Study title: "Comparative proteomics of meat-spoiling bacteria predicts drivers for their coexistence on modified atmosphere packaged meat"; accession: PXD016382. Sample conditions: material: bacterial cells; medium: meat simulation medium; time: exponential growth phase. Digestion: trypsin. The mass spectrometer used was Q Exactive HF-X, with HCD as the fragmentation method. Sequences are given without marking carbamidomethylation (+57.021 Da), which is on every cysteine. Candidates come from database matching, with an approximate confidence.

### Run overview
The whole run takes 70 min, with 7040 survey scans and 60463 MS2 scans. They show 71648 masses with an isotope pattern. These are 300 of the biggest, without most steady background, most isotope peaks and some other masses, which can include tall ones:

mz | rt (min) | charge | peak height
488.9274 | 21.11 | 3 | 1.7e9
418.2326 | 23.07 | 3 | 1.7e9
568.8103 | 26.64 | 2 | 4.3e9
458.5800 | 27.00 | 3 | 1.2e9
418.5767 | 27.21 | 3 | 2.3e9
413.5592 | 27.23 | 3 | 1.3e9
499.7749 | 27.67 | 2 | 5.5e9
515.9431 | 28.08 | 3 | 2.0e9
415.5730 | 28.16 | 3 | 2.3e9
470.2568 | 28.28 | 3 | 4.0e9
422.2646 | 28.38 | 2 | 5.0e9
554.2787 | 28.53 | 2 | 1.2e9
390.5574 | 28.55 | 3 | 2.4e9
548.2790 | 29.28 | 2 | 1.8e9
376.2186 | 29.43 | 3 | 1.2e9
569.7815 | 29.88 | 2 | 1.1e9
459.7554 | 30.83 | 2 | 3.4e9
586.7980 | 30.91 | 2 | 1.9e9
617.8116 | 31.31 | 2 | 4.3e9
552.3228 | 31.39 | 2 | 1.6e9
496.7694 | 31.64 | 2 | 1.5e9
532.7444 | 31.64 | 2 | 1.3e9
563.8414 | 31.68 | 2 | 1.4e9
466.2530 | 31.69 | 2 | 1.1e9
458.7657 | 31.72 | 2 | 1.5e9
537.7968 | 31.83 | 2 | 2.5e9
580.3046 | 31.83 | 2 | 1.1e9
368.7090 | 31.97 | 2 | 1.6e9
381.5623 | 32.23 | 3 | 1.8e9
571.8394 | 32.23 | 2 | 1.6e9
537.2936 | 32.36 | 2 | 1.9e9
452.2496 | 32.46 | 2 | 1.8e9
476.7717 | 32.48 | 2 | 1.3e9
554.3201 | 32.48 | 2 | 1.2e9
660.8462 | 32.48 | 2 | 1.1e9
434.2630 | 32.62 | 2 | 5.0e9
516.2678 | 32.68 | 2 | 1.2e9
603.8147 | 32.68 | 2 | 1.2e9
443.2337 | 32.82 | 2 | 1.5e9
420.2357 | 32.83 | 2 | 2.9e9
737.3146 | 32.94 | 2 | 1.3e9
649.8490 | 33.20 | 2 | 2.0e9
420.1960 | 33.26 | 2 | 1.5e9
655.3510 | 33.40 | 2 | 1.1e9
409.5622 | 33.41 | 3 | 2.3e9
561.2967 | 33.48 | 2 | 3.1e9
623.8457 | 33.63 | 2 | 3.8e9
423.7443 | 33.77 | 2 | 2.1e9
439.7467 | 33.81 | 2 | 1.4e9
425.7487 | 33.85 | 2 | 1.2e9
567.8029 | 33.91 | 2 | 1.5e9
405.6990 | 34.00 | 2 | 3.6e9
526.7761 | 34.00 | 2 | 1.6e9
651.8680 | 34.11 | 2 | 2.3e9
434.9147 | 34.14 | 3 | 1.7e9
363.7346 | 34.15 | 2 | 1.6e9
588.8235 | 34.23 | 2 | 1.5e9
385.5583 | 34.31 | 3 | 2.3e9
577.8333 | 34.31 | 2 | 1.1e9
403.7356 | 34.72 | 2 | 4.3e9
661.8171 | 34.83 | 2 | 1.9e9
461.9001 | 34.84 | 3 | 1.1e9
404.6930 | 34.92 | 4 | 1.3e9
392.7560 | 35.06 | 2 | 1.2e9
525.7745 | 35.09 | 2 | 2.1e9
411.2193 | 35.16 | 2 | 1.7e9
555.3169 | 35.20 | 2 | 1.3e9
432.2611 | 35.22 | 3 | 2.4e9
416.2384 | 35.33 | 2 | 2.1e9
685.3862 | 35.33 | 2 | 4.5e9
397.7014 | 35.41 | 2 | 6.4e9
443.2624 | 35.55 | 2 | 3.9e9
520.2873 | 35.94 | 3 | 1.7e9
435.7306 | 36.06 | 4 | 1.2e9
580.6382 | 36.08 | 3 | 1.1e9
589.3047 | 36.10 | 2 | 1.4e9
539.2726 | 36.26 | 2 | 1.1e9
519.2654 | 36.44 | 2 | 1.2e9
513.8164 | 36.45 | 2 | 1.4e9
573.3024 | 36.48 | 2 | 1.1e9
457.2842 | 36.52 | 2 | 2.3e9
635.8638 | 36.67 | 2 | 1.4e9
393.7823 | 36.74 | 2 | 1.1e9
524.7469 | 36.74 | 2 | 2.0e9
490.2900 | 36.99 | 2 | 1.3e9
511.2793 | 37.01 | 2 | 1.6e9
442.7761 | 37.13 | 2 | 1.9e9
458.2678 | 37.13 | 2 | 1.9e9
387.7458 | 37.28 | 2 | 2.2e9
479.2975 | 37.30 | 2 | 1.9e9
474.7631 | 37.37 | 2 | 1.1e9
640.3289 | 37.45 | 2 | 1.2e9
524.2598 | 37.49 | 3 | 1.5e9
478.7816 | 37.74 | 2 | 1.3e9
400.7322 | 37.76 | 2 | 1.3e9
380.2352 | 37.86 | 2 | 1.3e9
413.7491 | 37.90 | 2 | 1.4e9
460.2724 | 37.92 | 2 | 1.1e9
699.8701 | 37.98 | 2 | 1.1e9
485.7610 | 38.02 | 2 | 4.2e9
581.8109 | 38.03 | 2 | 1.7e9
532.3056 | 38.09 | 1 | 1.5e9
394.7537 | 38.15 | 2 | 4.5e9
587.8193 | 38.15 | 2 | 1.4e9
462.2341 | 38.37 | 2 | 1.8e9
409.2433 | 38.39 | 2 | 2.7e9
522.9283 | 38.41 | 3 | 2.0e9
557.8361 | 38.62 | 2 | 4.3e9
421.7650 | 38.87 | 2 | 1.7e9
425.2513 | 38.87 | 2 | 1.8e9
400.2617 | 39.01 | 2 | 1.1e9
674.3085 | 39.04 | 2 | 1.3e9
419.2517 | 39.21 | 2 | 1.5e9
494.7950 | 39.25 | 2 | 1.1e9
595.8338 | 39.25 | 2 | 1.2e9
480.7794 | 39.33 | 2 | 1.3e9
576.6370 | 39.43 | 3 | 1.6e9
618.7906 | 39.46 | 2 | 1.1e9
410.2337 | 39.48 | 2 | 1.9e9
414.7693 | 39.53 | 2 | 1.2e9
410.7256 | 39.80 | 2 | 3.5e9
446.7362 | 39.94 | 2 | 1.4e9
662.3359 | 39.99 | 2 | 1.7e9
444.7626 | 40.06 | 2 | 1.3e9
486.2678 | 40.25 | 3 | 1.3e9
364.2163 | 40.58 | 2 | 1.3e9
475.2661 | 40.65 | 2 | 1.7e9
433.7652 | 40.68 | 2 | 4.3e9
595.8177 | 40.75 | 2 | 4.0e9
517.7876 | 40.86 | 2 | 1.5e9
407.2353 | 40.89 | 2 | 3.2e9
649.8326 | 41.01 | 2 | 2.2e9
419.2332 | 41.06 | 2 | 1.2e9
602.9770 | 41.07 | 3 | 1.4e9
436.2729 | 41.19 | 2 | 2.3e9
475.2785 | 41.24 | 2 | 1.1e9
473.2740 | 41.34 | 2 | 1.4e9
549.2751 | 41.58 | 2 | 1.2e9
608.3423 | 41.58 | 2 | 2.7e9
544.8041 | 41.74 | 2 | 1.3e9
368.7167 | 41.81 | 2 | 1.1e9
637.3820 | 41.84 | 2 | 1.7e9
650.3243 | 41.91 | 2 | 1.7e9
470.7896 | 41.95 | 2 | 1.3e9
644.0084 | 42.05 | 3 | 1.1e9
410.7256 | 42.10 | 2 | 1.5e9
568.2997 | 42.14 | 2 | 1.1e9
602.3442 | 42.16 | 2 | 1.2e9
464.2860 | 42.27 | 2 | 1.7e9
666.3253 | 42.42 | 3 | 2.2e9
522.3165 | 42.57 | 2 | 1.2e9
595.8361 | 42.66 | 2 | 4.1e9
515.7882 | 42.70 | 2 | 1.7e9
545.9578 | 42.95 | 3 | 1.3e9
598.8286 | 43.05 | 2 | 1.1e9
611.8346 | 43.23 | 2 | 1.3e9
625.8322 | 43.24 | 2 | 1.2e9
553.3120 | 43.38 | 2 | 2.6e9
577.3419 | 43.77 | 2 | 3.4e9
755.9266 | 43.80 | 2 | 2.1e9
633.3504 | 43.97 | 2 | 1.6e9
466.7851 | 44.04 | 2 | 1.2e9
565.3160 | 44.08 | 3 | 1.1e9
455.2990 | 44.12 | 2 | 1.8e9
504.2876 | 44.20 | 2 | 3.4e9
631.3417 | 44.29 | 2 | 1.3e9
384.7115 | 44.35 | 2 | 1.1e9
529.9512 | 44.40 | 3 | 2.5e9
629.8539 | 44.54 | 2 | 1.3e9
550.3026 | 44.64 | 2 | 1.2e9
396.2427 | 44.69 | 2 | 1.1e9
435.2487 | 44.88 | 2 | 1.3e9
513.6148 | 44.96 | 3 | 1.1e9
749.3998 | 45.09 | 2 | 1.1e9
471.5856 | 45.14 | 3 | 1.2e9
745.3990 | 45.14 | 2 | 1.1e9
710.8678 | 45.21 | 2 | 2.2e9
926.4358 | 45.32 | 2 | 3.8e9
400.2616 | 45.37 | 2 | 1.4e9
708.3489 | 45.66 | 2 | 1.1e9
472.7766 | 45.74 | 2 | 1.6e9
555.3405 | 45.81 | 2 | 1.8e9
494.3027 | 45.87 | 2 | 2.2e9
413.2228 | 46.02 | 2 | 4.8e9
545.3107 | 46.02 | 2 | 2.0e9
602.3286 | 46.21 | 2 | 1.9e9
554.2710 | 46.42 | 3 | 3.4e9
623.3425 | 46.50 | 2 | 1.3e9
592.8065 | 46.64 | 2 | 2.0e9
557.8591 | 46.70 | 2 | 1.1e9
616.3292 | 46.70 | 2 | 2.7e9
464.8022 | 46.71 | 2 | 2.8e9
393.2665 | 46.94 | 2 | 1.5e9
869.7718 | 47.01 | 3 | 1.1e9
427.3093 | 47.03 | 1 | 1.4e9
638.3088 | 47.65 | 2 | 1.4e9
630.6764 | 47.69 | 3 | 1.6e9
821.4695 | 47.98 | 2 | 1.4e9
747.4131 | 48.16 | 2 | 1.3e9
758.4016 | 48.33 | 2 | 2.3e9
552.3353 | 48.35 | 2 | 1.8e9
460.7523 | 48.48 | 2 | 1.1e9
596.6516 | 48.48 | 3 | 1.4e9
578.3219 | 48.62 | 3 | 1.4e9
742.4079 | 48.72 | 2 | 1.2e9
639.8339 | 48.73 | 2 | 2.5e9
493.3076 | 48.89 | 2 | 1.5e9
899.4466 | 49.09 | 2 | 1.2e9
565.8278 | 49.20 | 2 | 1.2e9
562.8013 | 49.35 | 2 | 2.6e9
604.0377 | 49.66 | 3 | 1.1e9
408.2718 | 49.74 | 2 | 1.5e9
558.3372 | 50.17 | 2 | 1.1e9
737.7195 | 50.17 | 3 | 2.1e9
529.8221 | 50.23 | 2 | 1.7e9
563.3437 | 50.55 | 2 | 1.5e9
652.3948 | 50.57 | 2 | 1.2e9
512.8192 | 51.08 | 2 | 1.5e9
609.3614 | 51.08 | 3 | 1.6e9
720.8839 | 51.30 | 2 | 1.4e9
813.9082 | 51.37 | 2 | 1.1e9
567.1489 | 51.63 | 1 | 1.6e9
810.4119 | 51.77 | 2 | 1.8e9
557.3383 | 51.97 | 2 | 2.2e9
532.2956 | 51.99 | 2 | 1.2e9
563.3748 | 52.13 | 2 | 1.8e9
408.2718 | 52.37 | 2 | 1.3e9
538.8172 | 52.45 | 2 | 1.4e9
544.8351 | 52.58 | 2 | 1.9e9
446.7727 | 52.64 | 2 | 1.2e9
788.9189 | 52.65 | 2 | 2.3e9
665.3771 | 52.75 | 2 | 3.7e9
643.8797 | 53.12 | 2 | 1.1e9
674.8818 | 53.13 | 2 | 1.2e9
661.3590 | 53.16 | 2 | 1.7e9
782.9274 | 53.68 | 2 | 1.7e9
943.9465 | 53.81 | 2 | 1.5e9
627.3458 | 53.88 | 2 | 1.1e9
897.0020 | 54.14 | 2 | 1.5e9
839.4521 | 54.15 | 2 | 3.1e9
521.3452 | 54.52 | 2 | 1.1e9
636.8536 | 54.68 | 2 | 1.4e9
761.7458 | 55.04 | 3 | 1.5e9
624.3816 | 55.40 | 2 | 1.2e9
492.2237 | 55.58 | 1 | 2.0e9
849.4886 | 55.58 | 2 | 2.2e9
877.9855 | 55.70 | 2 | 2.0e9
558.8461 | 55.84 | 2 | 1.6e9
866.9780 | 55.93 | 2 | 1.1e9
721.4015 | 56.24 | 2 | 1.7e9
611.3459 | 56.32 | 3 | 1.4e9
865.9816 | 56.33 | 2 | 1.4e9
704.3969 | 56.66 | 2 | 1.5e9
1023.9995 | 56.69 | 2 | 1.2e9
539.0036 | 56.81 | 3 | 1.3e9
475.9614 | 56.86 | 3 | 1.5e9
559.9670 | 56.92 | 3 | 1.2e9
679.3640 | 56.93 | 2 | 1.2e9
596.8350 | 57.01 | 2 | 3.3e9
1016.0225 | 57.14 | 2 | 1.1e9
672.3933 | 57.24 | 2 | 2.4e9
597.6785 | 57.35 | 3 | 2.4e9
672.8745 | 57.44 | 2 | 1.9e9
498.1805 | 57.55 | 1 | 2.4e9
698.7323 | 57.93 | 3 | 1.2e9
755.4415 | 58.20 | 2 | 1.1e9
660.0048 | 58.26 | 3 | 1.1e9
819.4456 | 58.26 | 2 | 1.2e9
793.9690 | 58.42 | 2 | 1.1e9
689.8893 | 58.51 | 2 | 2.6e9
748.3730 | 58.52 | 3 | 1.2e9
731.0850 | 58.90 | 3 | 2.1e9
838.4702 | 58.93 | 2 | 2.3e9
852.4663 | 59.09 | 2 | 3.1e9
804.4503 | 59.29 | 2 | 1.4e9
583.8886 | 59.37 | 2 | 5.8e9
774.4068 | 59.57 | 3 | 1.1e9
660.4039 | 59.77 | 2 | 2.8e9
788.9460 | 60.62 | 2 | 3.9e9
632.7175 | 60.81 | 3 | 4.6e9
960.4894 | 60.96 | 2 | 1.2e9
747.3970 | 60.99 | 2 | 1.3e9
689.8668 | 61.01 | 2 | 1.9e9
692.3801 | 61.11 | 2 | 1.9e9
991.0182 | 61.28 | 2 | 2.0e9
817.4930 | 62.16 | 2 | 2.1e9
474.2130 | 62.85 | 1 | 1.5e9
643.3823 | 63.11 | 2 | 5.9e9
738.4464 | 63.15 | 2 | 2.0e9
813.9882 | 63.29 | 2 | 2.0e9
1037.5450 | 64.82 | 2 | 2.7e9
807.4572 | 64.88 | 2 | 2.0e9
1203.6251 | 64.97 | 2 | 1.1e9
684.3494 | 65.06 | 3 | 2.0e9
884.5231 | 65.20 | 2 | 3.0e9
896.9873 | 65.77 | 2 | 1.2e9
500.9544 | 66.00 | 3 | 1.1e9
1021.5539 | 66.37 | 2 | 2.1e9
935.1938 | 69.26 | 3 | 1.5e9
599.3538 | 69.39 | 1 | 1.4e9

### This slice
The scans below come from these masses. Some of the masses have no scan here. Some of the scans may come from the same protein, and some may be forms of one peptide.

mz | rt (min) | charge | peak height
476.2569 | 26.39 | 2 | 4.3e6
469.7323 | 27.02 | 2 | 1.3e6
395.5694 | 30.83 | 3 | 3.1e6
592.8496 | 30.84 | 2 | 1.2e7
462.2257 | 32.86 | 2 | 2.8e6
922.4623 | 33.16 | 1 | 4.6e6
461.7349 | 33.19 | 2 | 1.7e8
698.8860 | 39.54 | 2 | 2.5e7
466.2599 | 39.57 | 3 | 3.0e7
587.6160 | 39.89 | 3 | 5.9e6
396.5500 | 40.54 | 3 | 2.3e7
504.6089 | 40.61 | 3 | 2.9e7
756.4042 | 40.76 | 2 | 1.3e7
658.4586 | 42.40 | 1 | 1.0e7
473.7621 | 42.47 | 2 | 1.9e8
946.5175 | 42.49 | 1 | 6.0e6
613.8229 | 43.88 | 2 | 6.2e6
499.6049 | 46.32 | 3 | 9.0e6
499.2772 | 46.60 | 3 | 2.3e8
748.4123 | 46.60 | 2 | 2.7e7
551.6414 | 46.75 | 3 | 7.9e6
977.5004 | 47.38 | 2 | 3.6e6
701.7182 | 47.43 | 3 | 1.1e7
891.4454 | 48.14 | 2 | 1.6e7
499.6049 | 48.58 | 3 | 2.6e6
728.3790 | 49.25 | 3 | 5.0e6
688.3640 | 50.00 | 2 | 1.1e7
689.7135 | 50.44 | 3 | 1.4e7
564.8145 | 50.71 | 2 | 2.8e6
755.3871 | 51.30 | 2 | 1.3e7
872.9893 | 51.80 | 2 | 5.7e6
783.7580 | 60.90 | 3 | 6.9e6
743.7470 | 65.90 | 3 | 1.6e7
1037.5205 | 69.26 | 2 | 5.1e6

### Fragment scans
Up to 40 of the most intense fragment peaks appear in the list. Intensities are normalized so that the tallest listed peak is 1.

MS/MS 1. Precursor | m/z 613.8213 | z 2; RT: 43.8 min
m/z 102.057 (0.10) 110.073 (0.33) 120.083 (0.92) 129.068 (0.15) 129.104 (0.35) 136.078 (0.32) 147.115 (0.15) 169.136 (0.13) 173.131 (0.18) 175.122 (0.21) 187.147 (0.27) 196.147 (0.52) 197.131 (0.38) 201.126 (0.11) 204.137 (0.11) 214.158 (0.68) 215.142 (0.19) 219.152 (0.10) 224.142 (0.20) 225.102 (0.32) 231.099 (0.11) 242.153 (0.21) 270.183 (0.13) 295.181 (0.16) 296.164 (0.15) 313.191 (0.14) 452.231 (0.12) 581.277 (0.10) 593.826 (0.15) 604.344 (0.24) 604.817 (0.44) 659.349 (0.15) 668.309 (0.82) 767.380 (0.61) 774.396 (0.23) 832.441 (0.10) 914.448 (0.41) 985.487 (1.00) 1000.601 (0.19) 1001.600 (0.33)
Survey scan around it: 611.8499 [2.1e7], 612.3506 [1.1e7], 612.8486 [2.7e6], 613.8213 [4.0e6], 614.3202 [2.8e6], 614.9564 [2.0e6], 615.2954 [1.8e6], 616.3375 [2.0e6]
Labelled peaks: 175.122 y1 | 452.231 y3 | 581.277 y4 | 668.309 y5 | 767.380 y6 | 914.448 y7 | 985.487 y8 | 242.153 b2 | 313.191 b3 | 224.142 b2-H2O | 295.181 b3-H2O | 296.164 b3-NH3 | 214.158 a2 | 604.817 precursor-H2O²⁺ | 102.057 E immonium | 120.083 F immonium | 136.078 Y immonium
Hits:
#1 QIAFVSENYR 0.99

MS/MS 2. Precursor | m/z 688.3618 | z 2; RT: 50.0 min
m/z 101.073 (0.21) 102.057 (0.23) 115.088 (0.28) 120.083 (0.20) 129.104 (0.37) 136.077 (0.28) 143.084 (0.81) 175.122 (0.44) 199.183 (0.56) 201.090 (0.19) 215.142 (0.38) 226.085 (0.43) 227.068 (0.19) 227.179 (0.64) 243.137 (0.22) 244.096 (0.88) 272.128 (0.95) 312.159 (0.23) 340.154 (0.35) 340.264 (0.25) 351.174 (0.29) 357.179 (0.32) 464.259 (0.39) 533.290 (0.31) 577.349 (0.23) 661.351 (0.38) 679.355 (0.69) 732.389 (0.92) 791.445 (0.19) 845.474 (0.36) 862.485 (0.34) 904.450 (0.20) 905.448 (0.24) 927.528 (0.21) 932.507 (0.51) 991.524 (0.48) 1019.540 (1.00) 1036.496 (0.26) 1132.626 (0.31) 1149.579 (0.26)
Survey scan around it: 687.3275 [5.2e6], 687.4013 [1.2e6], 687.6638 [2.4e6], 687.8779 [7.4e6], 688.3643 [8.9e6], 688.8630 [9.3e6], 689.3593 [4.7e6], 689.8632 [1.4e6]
Labelled peaks: 175.122 y1 | 533.290 y4 | 661.351 y5 | 732.389 y6 | 845.474 y7 | 932.507 y8 | 1019.540 y9 | 1132.626 y10 | 244.096 b2 | 357.179 b3 | 226.085 b2-H2O | 227.068 b2-NH3 | 340.154 b3-NH3 | 101.073 a1 | 679.355 precursor-H2O²⁺
Hits:
#1 QDISSLAQTAWR 0.99
Likely co-fragmented peptide: AAEIEADVILM(ox)GK, 2+, precursor 688.37. Ions: 143.084 b2 | 272.128 b3 | 351.174 y3 | 464.259 y4 | 577.349 y5 | 791.445 y7 | 862.485 y8 | 991.524 y9

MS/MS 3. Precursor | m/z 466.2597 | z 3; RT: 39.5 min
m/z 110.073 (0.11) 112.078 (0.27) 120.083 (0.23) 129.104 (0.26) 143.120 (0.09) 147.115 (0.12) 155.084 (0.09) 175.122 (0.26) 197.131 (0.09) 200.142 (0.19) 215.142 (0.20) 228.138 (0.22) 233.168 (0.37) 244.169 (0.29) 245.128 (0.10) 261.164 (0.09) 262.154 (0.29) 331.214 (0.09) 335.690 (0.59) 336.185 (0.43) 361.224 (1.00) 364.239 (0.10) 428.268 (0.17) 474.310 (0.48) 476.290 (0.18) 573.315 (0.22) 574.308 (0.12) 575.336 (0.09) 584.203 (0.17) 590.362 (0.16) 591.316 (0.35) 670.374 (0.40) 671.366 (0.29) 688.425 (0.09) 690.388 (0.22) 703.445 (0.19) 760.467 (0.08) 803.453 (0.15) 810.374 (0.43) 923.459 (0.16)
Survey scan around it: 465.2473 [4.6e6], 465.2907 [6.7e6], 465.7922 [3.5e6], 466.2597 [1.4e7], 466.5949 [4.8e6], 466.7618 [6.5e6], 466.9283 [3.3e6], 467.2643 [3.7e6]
Labelled peaks: 175.122 y1 | 262.154 y2 | 361.224 y3 | 474.310 y4 | 364.239 b3 | 810.374 b7 | 923.459 b8 | 245.128 y2-NH3 | 110.073 H immonium
Hits:
#1 IIHDESDLIVSR 0.99
Likely co-fragmented peptide: ELVDTLSR, 2+, precursor 466.76. Ions: 476.290 y4 | 591.316 y5 | 671.366 b6 | 690.388 y6

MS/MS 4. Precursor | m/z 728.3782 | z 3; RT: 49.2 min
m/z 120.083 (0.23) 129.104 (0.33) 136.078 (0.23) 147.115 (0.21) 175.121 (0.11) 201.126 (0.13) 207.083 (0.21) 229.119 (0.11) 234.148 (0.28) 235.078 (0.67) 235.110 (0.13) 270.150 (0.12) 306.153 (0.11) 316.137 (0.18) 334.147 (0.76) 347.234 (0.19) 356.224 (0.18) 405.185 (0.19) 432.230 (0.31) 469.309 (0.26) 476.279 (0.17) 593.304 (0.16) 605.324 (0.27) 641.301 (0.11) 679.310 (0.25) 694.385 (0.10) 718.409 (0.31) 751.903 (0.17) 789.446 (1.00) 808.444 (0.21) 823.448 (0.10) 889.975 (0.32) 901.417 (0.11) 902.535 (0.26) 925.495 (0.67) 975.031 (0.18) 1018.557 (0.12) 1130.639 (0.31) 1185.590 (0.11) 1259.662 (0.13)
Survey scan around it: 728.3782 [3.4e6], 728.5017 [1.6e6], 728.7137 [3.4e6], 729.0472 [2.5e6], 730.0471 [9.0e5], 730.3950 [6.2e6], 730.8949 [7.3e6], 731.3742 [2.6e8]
Labelled peaks: 147.115 y1 | 234.148 y2 | 347.234 y3 | 476.279 y4 | 605.324 y5 | 718.409 y6 | 789.446 y7 | 902.535 y8 | 1259.662 y11 | 694.385 y12²⁺ | 751.903 y13²⁺ | 808.444 y14²⁺ | 889.975 y15²⁺ | 925.495 y16²⁺ | 975.031 y17²⁺ | 235.078 b2 | 334.147 b3 | 405.185 b4 | 641.301 b11²⁺ | 129.104 y1-H2O | 270.150 b3-CH4SO | 316.137 b3-H2O | 207.083 a2 | 306.153 a3 | 201.126 int. LS | 229.119 int. LD | 235.110 int. AY | 136.078 Y immonium
Hits:
#1 M(ox)SVAYLDKENNIAIEELSK 0.99

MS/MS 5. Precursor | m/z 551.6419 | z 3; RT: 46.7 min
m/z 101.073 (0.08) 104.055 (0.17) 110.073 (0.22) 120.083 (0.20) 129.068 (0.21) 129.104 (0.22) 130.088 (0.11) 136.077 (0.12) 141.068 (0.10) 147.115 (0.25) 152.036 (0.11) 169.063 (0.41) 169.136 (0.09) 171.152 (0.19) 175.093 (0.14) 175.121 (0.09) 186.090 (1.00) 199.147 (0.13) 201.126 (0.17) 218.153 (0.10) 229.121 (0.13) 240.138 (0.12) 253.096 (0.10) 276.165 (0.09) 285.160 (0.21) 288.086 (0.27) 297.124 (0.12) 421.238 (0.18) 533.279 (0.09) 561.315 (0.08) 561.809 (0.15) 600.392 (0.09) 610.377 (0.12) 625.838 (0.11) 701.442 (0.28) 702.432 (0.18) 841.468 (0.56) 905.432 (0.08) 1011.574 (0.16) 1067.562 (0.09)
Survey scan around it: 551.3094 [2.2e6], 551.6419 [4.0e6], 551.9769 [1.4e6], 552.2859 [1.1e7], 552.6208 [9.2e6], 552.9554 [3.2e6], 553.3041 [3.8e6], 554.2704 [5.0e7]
Labelled peaks: 147.115 y1 | 218.153 y2 | 841.468 y7 | 421.238 y7²⁺ | 1011.574 y9 | 186.090 b2 | 285.160 b3 | 129.104 y1-H2O | 130.088 y1-NH3 | 201.126 y2-NH3 | 561.315 y10-H2O²⁺ | 561.809 y10-NH3²⁺ | 625.838 y11-H2O²⁺ | 169.063 b2-NH3 | 171.152 int. VV-CO | 199.147 int. VV | 229.121 int. VE | 101.073 Q immonium | 110.073 H immonium | 120.083 F immonium
Hits:
#1 GQVVEQGLPHELFAK as its M+1 isotope 0.90

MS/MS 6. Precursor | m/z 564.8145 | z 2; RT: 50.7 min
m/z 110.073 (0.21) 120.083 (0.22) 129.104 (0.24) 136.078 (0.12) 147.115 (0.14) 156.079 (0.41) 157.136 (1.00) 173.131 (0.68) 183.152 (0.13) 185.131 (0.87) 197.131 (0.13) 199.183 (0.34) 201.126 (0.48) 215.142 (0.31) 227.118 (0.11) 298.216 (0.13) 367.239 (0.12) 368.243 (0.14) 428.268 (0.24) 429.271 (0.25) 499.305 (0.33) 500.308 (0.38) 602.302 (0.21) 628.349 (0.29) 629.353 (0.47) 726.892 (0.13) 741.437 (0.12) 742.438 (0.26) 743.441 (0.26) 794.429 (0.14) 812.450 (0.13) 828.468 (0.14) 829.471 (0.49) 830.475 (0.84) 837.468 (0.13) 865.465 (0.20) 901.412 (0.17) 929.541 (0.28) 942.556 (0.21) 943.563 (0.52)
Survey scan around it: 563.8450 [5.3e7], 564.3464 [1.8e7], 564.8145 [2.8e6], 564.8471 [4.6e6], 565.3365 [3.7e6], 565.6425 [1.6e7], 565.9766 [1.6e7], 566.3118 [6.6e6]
Labelled peaks: none
Hits: no reliable match

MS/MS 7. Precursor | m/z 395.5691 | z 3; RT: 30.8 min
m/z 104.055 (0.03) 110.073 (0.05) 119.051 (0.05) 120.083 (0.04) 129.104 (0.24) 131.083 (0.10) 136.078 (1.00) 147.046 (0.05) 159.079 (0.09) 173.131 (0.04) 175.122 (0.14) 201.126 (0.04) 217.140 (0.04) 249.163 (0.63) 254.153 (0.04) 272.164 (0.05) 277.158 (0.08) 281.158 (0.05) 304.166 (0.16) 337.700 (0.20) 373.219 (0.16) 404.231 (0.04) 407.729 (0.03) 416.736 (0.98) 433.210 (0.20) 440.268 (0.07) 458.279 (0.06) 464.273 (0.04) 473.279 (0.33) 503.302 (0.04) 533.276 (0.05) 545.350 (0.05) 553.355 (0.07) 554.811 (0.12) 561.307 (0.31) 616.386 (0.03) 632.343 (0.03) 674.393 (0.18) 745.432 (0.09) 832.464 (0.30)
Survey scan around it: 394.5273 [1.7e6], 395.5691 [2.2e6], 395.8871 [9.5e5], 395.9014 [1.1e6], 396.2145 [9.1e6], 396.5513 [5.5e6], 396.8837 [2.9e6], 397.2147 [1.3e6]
Labelled peaks: 175.122 y1 | 404.231 y4 | 533.276 y5 | 632.343 y6 | 745.432 y7 | 373.219 y7²⁺ | 440.268 b4 | 553.355 b5
Hits:
#1 RSPVIVETGAR 0.90

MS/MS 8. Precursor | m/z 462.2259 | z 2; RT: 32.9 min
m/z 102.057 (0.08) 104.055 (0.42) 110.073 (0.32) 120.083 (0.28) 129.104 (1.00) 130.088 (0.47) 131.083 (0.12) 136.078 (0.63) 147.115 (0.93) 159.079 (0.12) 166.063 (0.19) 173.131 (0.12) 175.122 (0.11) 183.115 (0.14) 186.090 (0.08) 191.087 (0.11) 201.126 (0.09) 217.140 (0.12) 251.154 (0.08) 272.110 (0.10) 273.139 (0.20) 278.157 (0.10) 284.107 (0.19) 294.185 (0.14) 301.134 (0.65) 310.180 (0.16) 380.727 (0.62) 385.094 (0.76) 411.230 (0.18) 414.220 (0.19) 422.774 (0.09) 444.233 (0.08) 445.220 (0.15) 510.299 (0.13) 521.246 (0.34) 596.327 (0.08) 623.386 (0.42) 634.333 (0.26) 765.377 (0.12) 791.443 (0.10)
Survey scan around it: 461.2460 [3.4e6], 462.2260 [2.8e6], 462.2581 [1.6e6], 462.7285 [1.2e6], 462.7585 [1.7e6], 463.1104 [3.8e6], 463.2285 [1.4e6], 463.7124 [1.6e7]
Labelled peaks: 147.115 y1 | 278.157 y2 | 521.246 y4 | 634.333 y5 | 765.377 y6 | 159.079 b2 | 129.104 y1-H2O | 130.088 y1-NH3 | 272.110 b3-H2O | 131.083 a2 | 104.055 M immonium
Hits:
#1 ASMIN(deam)QMK 0.90
#2 ASMINQ(deam)MK 0.10

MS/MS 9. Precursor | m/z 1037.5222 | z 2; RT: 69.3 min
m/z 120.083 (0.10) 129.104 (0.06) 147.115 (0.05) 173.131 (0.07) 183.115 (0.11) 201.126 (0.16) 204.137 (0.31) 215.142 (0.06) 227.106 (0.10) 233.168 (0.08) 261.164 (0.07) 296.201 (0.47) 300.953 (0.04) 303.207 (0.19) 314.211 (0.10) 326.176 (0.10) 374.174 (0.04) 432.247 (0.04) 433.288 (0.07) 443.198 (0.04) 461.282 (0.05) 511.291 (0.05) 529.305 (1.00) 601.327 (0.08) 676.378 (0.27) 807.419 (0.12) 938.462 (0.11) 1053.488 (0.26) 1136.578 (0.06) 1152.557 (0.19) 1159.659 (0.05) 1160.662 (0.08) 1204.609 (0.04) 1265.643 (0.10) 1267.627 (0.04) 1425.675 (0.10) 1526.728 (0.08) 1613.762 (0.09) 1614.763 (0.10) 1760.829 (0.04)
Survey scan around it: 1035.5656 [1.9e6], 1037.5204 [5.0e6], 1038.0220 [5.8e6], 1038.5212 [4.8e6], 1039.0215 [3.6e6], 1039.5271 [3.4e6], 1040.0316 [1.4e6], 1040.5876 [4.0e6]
Labelled peaks: 147.115 y1 | 204.137 y2 | 303.207 y3 | 432.247 y4 | 529.305 y5 | 676.378 y6 | 807.419 y7 | 938.462 y8 | 1053.488 y9 | 1152.557 y10 | 1265.643 y11 | 1425.675 y12 | 1526.728 y13 | 1613.762 y14 | 1760.829 y15 | 201.126 b2 | 314.211 b3 | 461.282 b4 | 1136.578 b10 | 1267.627 b11 | 129.104 y1-H2O | 511.291 y5-H2O | 183.115 b2-H2O | 296.201 b3-H2O | 173.131 a2 | 433.288 a4 | 215.142 int. TI | 227.106 int. PE | 233.168 int. IF-CO | 261.164 int. IF | 326.176 int. PEV | 374.174 int. FPE | 120.083 F immonium | 1614.763 y14 isotope
Hits:
#1 VTIFSTCLVDMMFPEVGK 0.99

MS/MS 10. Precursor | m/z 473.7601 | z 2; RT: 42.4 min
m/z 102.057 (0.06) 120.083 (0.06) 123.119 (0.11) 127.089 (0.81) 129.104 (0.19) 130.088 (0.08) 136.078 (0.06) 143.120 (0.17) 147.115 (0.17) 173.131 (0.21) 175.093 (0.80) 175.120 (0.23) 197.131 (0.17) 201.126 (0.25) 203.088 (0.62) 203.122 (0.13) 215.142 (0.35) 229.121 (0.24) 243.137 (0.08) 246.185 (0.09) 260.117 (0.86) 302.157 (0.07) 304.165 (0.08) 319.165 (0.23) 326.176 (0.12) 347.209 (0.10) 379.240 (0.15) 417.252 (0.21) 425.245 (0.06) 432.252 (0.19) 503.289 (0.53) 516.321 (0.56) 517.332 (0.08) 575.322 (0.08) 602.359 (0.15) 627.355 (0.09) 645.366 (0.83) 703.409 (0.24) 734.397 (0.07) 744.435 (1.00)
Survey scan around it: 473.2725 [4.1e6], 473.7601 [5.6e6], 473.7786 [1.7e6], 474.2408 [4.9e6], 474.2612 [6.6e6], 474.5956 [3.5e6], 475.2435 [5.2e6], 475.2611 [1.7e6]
Labelled peaks: 175.120 y1 | 304.165 y2 | 417.252 y3 | 516.321 y4 | 645.366 y5 | 744.435 y6 | 203.088 b2 | 302.157 b3 | 627.355 y5-H2O | 175.093 a2 | 201.126 int. VE-CO | 215.142 int. LE-CO | 229.121 int. VE | 243.137 int. LE | 102.057 E immonium
Hits:
#1 AMVEVLER 0.99

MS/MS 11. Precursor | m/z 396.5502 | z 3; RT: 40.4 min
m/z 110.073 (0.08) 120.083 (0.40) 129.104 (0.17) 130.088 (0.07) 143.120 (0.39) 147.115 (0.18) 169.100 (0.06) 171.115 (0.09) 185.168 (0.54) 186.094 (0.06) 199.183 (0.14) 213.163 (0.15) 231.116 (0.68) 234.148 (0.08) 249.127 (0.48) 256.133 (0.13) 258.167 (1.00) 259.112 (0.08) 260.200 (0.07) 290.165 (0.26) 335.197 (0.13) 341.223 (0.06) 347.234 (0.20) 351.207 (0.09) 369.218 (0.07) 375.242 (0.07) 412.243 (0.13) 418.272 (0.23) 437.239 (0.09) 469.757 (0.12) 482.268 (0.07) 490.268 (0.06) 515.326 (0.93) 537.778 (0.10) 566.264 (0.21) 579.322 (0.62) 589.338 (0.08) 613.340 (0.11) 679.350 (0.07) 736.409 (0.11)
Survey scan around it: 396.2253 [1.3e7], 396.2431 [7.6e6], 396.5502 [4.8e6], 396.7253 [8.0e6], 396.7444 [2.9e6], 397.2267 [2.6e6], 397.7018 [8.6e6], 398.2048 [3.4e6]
Labelled peaks: 375.242 y3 | 490.268 y4 | 589.338 y5 | 736.409 y6 | 437.239 y7²⁺ | 537.778 y9²⁺ | 110.073 H immonium | 120.083 F immonium
Hits:
#1 LSNHFVDSLR 0.90

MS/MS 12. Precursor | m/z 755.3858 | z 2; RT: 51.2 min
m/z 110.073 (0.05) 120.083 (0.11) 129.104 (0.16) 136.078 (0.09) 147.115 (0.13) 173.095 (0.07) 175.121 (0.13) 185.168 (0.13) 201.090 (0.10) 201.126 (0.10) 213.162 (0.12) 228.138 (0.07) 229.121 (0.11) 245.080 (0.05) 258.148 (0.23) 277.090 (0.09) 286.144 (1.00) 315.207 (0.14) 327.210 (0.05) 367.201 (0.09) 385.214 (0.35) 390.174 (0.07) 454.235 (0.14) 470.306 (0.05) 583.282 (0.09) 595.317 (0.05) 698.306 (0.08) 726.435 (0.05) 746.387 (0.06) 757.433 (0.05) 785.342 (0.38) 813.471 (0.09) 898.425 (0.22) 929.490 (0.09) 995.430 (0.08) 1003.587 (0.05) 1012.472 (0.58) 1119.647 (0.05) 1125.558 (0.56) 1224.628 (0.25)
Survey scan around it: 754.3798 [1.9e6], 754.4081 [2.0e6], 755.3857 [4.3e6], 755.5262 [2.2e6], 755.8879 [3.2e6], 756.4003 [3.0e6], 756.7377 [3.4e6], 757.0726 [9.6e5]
Labelled peaks: 147.115 y1 | 367.201 y3 | 454.235 y4 | 583.282 y5 | 698.306 y6 | 785.342 y7 | 898.425 y8 | 1012.472 y9 | 1125.558 y10 | 1224.628 y11 | 286.144 b3 | 385.214 b4 | 129.104 y1-H2O | 595.317 b6-NH3 | 258.148 a3 | 746.387 precursor-H2O²⁺ | 185.168 int. IV-CO | 201.126 int. LS | 213.162 int. IV | 228.138 int. LN | 245.080 int. DE | 136.078 Y immonium
Hits:
#1 DGIVLNLSDESGYK 0.99

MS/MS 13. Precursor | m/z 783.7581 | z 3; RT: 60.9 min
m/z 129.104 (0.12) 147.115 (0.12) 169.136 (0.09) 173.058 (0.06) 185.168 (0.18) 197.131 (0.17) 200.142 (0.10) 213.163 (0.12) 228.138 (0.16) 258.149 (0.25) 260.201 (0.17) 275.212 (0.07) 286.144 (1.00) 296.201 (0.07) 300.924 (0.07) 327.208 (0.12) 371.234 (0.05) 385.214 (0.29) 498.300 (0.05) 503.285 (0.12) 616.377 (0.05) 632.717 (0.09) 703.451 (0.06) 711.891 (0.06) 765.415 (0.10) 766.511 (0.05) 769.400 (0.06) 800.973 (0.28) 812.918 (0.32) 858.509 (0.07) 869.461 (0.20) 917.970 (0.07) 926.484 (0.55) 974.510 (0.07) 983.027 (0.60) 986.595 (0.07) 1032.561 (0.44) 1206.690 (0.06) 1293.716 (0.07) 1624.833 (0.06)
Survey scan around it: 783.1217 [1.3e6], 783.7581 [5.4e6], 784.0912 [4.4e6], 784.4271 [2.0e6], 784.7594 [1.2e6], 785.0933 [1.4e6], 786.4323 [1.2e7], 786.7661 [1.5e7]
Against scan 12, the neutral mass is about 839.50 Da heavier. Recurring here: scan 12's b3, b4 and y1. Moved by the same mass: scan 12's y3 to 1206.690 (y10 here), y4 to 1293.716 (y11 here), y7 to 1624.833 (y14 here).
Labelled peaks: 147.115 y1 | 260.201 y2 | 503.285 y4 | 616.377 y5 | 858.509 y7 | 986.595 y8 | 1206.690 y10 | 1293.716 y11 | 711.891 y12²⁺ | 769.400 y13²⁺ | 1624.833 y14 | 812.918 y14²⁺ | 869.461 y15²⁺ | 926.484 y16²⁺ | 983.027 y17²⁺ | 1032.561 y18²⁺ | 173.058 b2 | 286.144 b3 | 385.214 b4 | 498.300 b5 | 129.104 y1-H2O | 371.234 y3-H2O | 917.970 y16-NH3²⁺ | 974.510 y17-NH3²⁺ | 258.149 a3 | 185.168 int. IV-CO | 200.142 int. LN-CO | 213.163 int. IV | 228.138 int. LN | 327.208 int. VLN
Hits:
#1 DGIVLNLSDESGYKELINELK 0.99

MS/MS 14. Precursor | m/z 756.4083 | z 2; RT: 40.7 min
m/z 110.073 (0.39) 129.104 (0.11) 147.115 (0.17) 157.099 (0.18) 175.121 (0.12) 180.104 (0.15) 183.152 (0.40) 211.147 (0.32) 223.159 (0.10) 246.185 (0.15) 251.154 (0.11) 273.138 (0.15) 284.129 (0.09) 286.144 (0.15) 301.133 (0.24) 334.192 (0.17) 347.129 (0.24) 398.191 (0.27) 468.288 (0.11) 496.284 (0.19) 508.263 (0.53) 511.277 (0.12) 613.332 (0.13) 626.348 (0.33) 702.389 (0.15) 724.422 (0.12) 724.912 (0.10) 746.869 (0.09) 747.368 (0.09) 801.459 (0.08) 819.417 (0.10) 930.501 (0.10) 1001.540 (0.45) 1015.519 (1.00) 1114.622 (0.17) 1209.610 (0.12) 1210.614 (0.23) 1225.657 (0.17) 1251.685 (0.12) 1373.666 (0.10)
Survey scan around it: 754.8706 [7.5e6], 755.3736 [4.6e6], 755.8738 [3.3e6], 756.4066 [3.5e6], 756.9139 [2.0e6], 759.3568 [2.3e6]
Labelled peaks: 147.115 y1 | 246.185 y2 | 702.389 y6 | 801.459 y7 | 930.501 y8 | 1001.540 y9 | 1114.622 y10 | 1251.685 y11 | 626.348 y11²⁺ | 398.191 b3 | 511.277 b4 | 129.104 y1-H2O | 334.192 b3-CH4SO | 110.073 H immonium
Hits:
#1 IM(ox)HIAEVLNNDVK 0.99
Likely co-fragmented peptide: VGEPLPSENELAQK, 2+, precursor 755.91. Ions: 157.099 b2 | 286.144 b3 | 496.284 b5 | 1015.519 y9 | 1225.657 y11

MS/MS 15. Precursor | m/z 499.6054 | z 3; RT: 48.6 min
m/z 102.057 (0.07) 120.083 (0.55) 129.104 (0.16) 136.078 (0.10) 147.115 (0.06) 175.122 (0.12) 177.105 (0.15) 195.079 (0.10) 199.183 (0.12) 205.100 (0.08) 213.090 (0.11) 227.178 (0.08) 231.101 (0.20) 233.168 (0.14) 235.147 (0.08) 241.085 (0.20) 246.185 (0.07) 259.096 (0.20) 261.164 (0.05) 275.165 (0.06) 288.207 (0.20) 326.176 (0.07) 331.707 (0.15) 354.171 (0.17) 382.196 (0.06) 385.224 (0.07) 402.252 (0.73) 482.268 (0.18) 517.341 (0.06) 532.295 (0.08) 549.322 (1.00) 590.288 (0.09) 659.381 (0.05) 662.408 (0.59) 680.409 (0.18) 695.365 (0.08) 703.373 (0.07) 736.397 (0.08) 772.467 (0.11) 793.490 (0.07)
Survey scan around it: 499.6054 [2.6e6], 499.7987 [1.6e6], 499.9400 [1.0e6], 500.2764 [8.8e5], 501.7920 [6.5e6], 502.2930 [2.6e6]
Labelled peaks: 147.115 y1 | 246.185 y2 | 590.288 y5 | 703.373 y6 | 382.196 b3 | 695.365 b6 | 129.104 y1-H2O | 102.057 E immonium
Hits:
#1 IMHIAEVLN(deam)NDVK 0.45
#2 IMHIAEVLNN(deam)DVK 0.40

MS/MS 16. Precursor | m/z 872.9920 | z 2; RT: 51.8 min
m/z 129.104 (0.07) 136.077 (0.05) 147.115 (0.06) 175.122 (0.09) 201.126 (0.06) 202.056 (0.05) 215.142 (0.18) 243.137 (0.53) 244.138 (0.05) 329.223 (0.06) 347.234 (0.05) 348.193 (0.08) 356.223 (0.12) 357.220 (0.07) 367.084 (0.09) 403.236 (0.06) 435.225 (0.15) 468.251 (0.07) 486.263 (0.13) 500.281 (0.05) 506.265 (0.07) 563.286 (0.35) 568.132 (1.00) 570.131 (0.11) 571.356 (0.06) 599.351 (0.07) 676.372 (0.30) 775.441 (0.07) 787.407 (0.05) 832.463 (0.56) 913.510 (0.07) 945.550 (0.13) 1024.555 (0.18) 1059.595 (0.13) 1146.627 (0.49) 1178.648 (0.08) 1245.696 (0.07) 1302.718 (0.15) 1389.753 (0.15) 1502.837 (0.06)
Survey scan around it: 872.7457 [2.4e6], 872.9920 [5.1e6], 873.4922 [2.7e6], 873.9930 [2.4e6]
Labelled peaks: 147.115 y1 | 348.193 y4 | 435.225 y5 | 506.265 y6 | 563.286 y7 | 676.372 y8 | 775.441 y9 | 832.463 y10 | 945.550 y11 | 1059.595 y12 | 1146.627 y13 | 1245.696 y14 | 1302.718 y15 | 1389.753 y16 | 1502.837 y17 | 243.137 b2 | 356.223 b3 | 500.281 b5 | 599.351 b6 | 913.510 b9 | 129.104 y1-H2O | 215.142 a2 | 571.356 a6 | 201.126 int. LS | 357.220 int. LSGV
Hits:
#1 IELSGVSNIGVIGASGSGK 0.99

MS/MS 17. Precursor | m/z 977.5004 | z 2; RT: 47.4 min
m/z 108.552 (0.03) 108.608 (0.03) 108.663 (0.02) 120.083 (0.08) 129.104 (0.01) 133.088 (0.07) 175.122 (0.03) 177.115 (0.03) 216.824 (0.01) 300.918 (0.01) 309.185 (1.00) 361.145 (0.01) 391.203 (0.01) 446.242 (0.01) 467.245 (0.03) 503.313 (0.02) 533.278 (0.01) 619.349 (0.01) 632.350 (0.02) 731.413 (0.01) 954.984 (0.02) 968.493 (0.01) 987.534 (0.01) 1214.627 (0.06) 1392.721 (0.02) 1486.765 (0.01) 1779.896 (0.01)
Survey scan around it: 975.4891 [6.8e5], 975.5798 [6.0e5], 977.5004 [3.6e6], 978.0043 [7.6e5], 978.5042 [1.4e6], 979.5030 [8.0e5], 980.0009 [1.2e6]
Labelled peaks: 175.122 y1 | 446.242 y4 | 1486.765 y14 | 467.245 b3 | 968.493 precursor-NH3²⁺ | 120.083 F immonium
Hits:
#1 FYRPTATEAEVIEAAER as its M+1 isotope 0.40
#2 something unlisted 0.60

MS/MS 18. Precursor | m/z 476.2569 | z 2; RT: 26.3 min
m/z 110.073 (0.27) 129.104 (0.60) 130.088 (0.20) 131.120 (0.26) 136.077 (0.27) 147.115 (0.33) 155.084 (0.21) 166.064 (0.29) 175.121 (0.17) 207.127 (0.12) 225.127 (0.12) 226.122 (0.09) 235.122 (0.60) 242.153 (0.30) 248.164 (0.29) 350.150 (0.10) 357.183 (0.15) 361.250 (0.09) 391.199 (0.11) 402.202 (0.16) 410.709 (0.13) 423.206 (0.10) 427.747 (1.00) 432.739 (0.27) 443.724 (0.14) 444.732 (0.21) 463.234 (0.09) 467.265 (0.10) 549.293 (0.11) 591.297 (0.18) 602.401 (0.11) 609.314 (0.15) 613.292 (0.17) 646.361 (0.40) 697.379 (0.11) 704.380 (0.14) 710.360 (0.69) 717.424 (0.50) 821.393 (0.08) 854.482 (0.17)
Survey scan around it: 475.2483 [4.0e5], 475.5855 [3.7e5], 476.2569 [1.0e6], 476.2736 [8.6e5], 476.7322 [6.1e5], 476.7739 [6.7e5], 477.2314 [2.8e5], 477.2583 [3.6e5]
Labelled peaks: 175.121 y1 | 423.206 y3 | 609.314 y5 | 710.360 y6 | 242.153 b2 | 591.297 y5-H2O | 646.361 y6-CH4SO | 821.393 y7-NH3 | 410.709 y7-H2O²⁺ | 225.127 b2-NH3
Hits:
#1 IQTSVM(ox)TR 0.99

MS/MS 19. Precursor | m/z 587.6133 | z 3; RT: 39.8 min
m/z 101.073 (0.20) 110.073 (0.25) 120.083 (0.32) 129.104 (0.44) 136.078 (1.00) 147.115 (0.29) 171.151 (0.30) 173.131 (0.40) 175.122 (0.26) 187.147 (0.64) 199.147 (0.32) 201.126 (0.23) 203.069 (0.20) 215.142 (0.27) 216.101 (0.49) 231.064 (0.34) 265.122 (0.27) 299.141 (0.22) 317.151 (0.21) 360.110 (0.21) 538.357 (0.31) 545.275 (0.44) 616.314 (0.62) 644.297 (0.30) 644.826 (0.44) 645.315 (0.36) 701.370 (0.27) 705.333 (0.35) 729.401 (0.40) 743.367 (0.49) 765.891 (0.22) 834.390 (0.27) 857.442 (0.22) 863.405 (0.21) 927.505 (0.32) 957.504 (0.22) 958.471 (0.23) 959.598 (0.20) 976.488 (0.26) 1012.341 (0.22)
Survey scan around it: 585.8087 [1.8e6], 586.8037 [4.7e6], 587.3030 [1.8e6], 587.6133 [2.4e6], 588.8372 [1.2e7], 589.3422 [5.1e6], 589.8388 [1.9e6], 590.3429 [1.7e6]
Labelled peaks: 147.115 y1 | 644.826 y11²⁺ | 701.370 y12²⁺ | 765.891 y13²⁺ | 231.064 b2 | 360.110 b3 | 129.104 y1-H2O | 203.069 a2 | 110.073 H immonium | 136.078 Y immonium
Hits:
#1 DDEIYRDEAAALHDK 0.90

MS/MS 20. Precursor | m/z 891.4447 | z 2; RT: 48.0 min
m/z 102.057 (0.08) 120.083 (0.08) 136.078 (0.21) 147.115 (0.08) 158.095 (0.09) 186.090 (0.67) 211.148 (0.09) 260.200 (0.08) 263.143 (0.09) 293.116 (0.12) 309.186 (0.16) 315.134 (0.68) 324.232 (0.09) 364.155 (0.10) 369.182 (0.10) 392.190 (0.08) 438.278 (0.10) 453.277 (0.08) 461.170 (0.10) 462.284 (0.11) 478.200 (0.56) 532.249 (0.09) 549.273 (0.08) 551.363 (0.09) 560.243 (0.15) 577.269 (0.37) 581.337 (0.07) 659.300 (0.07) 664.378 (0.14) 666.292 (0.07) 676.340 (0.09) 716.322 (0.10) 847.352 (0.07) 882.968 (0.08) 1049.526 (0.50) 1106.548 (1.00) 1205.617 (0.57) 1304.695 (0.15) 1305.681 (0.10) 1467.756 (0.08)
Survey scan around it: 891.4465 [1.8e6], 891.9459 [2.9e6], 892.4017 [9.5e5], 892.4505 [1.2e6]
Labelled peaks: 147.115 y1 | 260.200 y2 | 462.284 y4 | 1049.526 y10 | 1106.548 y11 | 1205.617 y12 | 1304.695 y13 | 1467.756 y14 | 186.090 b2 | 315.134 b3 | 478.200 b4 | 577.269 b5 | 676.340 b6 | 461.170 b4-NH3 | 560.243 b5-NH3 | 158.095 a2 | 549.273 a5 | 263.143 int. YV | 293.116 int. EY | 364.155 int. AEY | 392.190 int. EYV | 102.057 E immonium | 136.078 Y immonium
Hits:
#1 NAEYVVGPSGSCVAMLK 0.99

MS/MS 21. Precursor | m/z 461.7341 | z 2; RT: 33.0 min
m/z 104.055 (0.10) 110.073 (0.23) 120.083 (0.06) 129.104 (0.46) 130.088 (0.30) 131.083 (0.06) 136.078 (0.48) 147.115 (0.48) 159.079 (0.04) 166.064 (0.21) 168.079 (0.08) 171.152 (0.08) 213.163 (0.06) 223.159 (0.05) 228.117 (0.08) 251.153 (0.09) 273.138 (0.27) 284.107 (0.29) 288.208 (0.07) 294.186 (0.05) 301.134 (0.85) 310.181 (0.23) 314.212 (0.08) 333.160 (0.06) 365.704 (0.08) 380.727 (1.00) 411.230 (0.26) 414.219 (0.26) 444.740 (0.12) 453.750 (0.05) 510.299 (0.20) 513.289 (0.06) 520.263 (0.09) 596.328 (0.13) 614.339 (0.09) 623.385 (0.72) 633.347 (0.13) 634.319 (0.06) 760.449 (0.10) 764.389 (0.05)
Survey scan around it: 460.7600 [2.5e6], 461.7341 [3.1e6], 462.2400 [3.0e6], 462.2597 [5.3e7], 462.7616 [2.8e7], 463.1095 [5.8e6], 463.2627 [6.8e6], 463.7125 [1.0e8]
Relative to scan 8, this peptide measures about 0.98 Da lighter. Shared peaks include that scan's b2 and y1. Moved by the same mass: that scan's y4 to 520.263, y5 to 633.347, y6 to 764.389.
Labelled peaks: 147.115 y1 | 520.263 y4 | 633.347 y5 | 764.389 y6 | 159.079 b2 | 129.104 y1-H2O | 130.088 y1-NH3 | 131.083 a2 | 104.055 M immonium
Hits:
#1 ASMINQMK 0.99
Likely co-fragmented peptide: YHLVTYK, 2+, precursor 462.26. Ions: 301.134 b2 | 310.181 y2 | 411.230 y3 | 414.219 b3 | 510.299 y4 | 513.289 b4 | 614.339 b5 | 623.385 y5 | 760.449 y6

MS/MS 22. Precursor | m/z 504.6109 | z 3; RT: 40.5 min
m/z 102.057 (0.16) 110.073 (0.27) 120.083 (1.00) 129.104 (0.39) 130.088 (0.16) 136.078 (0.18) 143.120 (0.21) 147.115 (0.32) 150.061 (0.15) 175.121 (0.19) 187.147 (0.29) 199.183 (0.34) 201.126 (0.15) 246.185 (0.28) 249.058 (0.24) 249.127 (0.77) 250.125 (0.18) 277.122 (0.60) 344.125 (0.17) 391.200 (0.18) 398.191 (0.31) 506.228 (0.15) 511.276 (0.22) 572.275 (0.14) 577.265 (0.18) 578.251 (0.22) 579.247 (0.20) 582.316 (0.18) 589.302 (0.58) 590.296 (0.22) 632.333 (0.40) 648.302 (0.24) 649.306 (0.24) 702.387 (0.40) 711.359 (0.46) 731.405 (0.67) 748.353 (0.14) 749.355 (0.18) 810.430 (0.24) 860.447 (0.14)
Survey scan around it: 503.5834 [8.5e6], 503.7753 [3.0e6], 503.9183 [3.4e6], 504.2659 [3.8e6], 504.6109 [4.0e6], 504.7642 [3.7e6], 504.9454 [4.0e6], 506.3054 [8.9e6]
Same neutral mass as scan 14, in a different charge state and at about the same time. Recurring here: that scan's b3, b4, y1, y2 and y6.
Labelled peaks: 147.115 y1 | 246.185 y2 | 589.302 y5 | 702.387 y6 | 398.191 b3 | 511.276 b4 | 582.316 b5 | 711.359 b6 | 810.430 b7 | 129.104 y1-H2O | 130.088 y1-NH3 | 572.275 y5-NH3 | 344.125 int. NND | 102.057 E immonium | 110.073 H immonium
Hits:
#1 IM(ox)HIAEVLNNDVK 0.99
Likely co-fragmented peptide: HYYNIGIAADTDR, 3+, precursor 503.58. Ions: 175.121 y1 | 391.200 y3 | 506.228 y4 | 577.265 y5 | 648.302 y6 | 748.353 b6

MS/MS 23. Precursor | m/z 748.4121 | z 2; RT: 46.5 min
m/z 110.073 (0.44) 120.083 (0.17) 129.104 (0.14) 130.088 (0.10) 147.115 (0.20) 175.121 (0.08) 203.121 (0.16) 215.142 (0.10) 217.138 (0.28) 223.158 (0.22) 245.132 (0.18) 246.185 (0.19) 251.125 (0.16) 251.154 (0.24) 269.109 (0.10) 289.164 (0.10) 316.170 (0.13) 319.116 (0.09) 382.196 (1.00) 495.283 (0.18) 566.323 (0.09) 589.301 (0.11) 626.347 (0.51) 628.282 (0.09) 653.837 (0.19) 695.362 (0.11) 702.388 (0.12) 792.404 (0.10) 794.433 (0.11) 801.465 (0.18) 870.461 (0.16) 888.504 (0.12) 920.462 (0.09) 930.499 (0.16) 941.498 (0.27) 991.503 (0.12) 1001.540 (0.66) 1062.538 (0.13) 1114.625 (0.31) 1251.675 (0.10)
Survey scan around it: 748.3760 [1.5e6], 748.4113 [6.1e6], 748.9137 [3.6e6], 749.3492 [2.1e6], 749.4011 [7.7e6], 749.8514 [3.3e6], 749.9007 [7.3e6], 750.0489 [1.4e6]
Relative to scan 14, the neutral mass is about 15.99 Da lighter. Shared peaks include that scan's y1, y2, y6, y7, y8, y9, y10 and y11²⁺. Moved by the same mass: scan 14's b3 to 382.196, b4 to 495.283.
Labelled peaks: 147.115 y1 | 246.185 y2 | 589.301 y5 | 702.388 y6 | 801.465 y7 | 930.499 y8 | 1001.540 y9 | 1114.625 y10 | 626.347 y11²⁺ | 245.132 b2 | 382.196 b3 | 495.283 b4 | 566.323 b5 | 695.362 b6 | 794.433 b7 | 129.104 y1-H2O | 130.088 y1-NH3 | 217.138 a2 | 223.158 int. HI-CO | 251.154 int. HI | 269.109 int. MH | 110.073 H immonium
Hits:
#1 IMHIAEVLNNDVK 0.99

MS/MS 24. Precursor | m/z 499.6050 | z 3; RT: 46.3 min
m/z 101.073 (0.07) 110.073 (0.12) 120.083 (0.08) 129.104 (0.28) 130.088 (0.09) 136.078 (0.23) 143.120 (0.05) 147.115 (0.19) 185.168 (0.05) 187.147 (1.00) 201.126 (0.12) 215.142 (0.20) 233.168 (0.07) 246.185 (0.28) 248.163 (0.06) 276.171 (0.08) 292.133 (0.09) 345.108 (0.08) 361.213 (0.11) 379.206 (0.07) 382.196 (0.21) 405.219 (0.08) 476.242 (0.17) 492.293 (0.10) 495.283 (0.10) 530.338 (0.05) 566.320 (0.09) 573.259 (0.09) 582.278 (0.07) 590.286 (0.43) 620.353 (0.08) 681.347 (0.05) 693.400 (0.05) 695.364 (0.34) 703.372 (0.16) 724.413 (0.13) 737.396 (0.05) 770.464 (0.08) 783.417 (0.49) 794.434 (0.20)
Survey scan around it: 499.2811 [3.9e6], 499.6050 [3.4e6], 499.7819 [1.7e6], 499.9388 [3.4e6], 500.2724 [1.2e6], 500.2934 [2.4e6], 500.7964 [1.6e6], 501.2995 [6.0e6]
Against scan 23, the neutral mass is about 0.98 Da heavier. The peaks in common include that scan's b3, b4, b5, b6, b7, y1 and y2. Shifted by that mass: that scan's y5 to 590.286, y6 to 703.372.
Labelled peaks: 147.115 y1 | 246.185 y2 | 361.213 y3 | 476.242 y4 | 590.286 y5 | 703.372 y6 | 382.196 b3 | 495.283 b4 | 566.320 b5 | 695.364 b6 | 794.434 b7 | 129.104 y1-H2O | 130.088 y1-NH3 | 573.259 y5-NH3 | 345.108 int. NN(deam)D | 110.073 H immonium
Hits:
#1 IMHIAEVLNN(deam)DVK 0.95

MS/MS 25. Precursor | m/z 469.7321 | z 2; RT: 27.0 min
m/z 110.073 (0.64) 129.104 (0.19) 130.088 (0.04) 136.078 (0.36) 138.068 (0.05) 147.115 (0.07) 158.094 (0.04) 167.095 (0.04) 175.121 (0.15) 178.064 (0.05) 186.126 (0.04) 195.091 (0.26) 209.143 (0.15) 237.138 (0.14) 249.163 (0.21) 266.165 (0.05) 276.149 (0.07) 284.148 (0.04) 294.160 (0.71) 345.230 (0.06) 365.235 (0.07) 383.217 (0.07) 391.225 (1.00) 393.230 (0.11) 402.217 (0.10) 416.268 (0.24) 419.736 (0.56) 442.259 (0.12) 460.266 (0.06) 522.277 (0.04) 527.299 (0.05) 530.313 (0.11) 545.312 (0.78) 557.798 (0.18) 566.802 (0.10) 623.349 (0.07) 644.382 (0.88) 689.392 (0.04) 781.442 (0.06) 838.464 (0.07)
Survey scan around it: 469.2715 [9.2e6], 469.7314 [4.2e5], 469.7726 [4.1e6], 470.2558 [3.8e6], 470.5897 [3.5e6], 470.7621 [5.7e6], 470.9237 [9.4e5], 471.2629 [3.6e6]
Labelled peaks: 147.115 y1 | 130.088 y1-NH3
Hits:
#1 ASM(ox)INQMK 0.30
#2 ASMINQM(ox)K 0.30
#3 something unlisted 0.40

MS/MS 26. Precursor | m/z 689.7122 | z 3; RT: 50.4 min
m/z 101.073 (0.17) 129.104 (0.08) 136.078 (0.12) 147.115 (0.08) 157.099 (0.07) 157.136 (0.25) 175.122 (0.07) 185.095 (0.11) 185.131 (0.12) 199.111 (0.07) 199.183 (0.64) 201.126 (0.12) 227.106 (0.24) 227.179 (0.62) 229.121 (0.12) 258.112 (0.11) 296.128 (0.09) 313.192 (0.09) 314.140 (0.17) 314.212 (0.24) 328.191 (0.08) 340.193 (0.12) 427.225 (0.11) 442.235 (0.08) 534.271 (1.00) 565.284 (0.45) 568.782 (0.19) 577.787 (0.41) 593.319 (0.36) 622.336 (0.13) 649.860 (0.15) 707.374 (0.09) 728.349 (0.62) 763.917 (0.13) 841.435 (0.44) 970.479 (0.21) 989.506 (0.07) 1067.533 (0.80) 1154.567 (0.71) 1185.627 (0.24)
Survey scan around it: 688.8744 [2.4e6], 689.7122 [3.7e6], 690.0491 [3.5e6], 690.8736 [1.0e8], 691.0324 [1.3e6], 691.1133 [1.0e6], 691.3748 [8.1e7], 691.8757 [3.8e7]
Labelled peaks: 147.115 y1 | 989.506 y9 | 1185.627 y11 | 593.319 y11²⁺ | 649.860 y12²⁺ | 707.374 y13²⁺ | 763.917 y14²⁺ | 185.131 b2 | 313.192 b3 | 442.235 b4 | 129.104 y1-H2O | 157.136 a2 | 101.073 Q immonium
Hits:
#1 ALQEVLDIPVSHETSSTIK 0.99

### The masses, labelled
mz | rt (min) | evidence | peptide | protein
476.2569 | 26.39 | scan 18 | IQTSVM(ox)TR | minC
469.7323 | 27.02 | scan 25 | ASM(ox)INQMK (only a guess) | lutA, if the peptide is right
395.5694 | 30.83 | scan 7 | RSPVIVETGAR | minC
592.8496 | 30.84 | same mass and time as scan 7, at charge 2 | RSPVIVETGAR | minC
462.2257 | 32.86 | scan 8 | ASMIN(deam)QMK (site uncertain) | lutA
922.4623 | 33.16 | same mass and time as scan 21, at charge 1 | ASMINQMK | lutA
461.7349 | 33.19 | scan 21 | ASMINQMK | lutA
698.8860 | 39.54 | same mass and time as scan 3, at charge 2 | IIHDESDLIVSR | minC
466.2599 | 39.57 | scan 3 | IIHDESDLIVSR | minC
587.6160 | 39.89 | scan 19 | DDEIYRDEAAALHDK | lutA
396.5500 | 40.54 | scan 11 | LSNHFVDSLR | cydD
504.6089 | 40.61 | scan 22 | IM(ox)HIAEVLNNDVK | lutA
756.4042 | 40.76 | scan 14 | IM(ox)HIAEVLNNDVK | lutA
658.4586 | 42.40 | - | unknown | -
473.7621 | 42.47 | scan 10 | AMVEVLER | lutA
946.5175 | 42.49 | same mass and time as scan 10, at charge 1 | AMVEVLER | lutA
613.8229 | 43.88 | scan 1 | QIAFVSENYR | cydD
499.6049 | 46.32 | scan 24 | IMHIAEVLNN(deam)DVK | lutA
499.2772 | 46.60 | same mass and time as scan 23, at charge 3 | IMHIAEVLNNDVK | lutA
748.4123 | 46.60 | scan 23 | IMHIAEVLNNDVK | lutA
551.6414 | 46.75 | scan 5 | GQVVEQGLPHELFAK as its M+1 isotope | cydD
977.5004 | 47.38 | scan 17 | FYRPTATEAEVIEAAER as its M+1 isotope (only a guess) | cydD, if the peptide is right
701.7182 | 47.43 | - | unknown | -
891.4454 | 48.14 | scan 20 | NAEYVVGPSGSCVAMLK | lutA
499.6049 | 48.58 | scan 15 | IMHIAEVLN(deam)NDVK (site uncertain) | lutA
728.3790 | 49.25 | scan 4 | M(ox)SVAYLDKENNIAIEELSK | minC
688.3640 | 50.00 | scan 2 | QDISSLAQTAWR | cydD
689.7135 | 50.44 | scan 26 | ALQEVLDIPVSHETSSTIK | cydD
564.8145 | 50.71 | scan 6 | unknown | -
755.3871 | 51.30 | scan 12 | DGIVLNLSDESGYK | minC
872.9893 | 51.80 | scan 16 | IELSGVSNIGVIGASGSGK | cydD
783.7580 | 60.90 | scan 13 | DGIVLNLSDESGYKELINELK | minC
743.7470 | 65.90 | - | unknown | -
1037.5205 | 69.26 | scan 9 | VTIFSTCLVDMMFPEVGK | lutA

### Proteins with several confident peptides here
- Scans 1, 2, 5, 11, 16 and 26: 6 peptides of Thiol reductant ABC exporter subunit CydD (cydD, A0A1D2KGK7). These scans cover residues 191-200, 217-226, 305-323, 353-371, 394-405 and 542-556 of its 570 residues. Scan 17 may belong here too.
- Scans 3, 4, 7, 12, 13 and 18: 6 peptides of Probable septum site-determining protein MinC (minC, A0A291KD65). These scans cover residues 14-34, 51-61, 74-93 and 195-213 of its 228 residues.
- Scans 8, 9, 10, 14, 15, 19, 20, 21, 22, 23 and 24: 6 peptides of Iron-sulfur oxidase component (lutA, A0A1D2K8Z4). These scans cover residues 3-28, 57-64, 68-84, 92-106 and 228-240 of its 243 residues. Scan 25 may belong here too.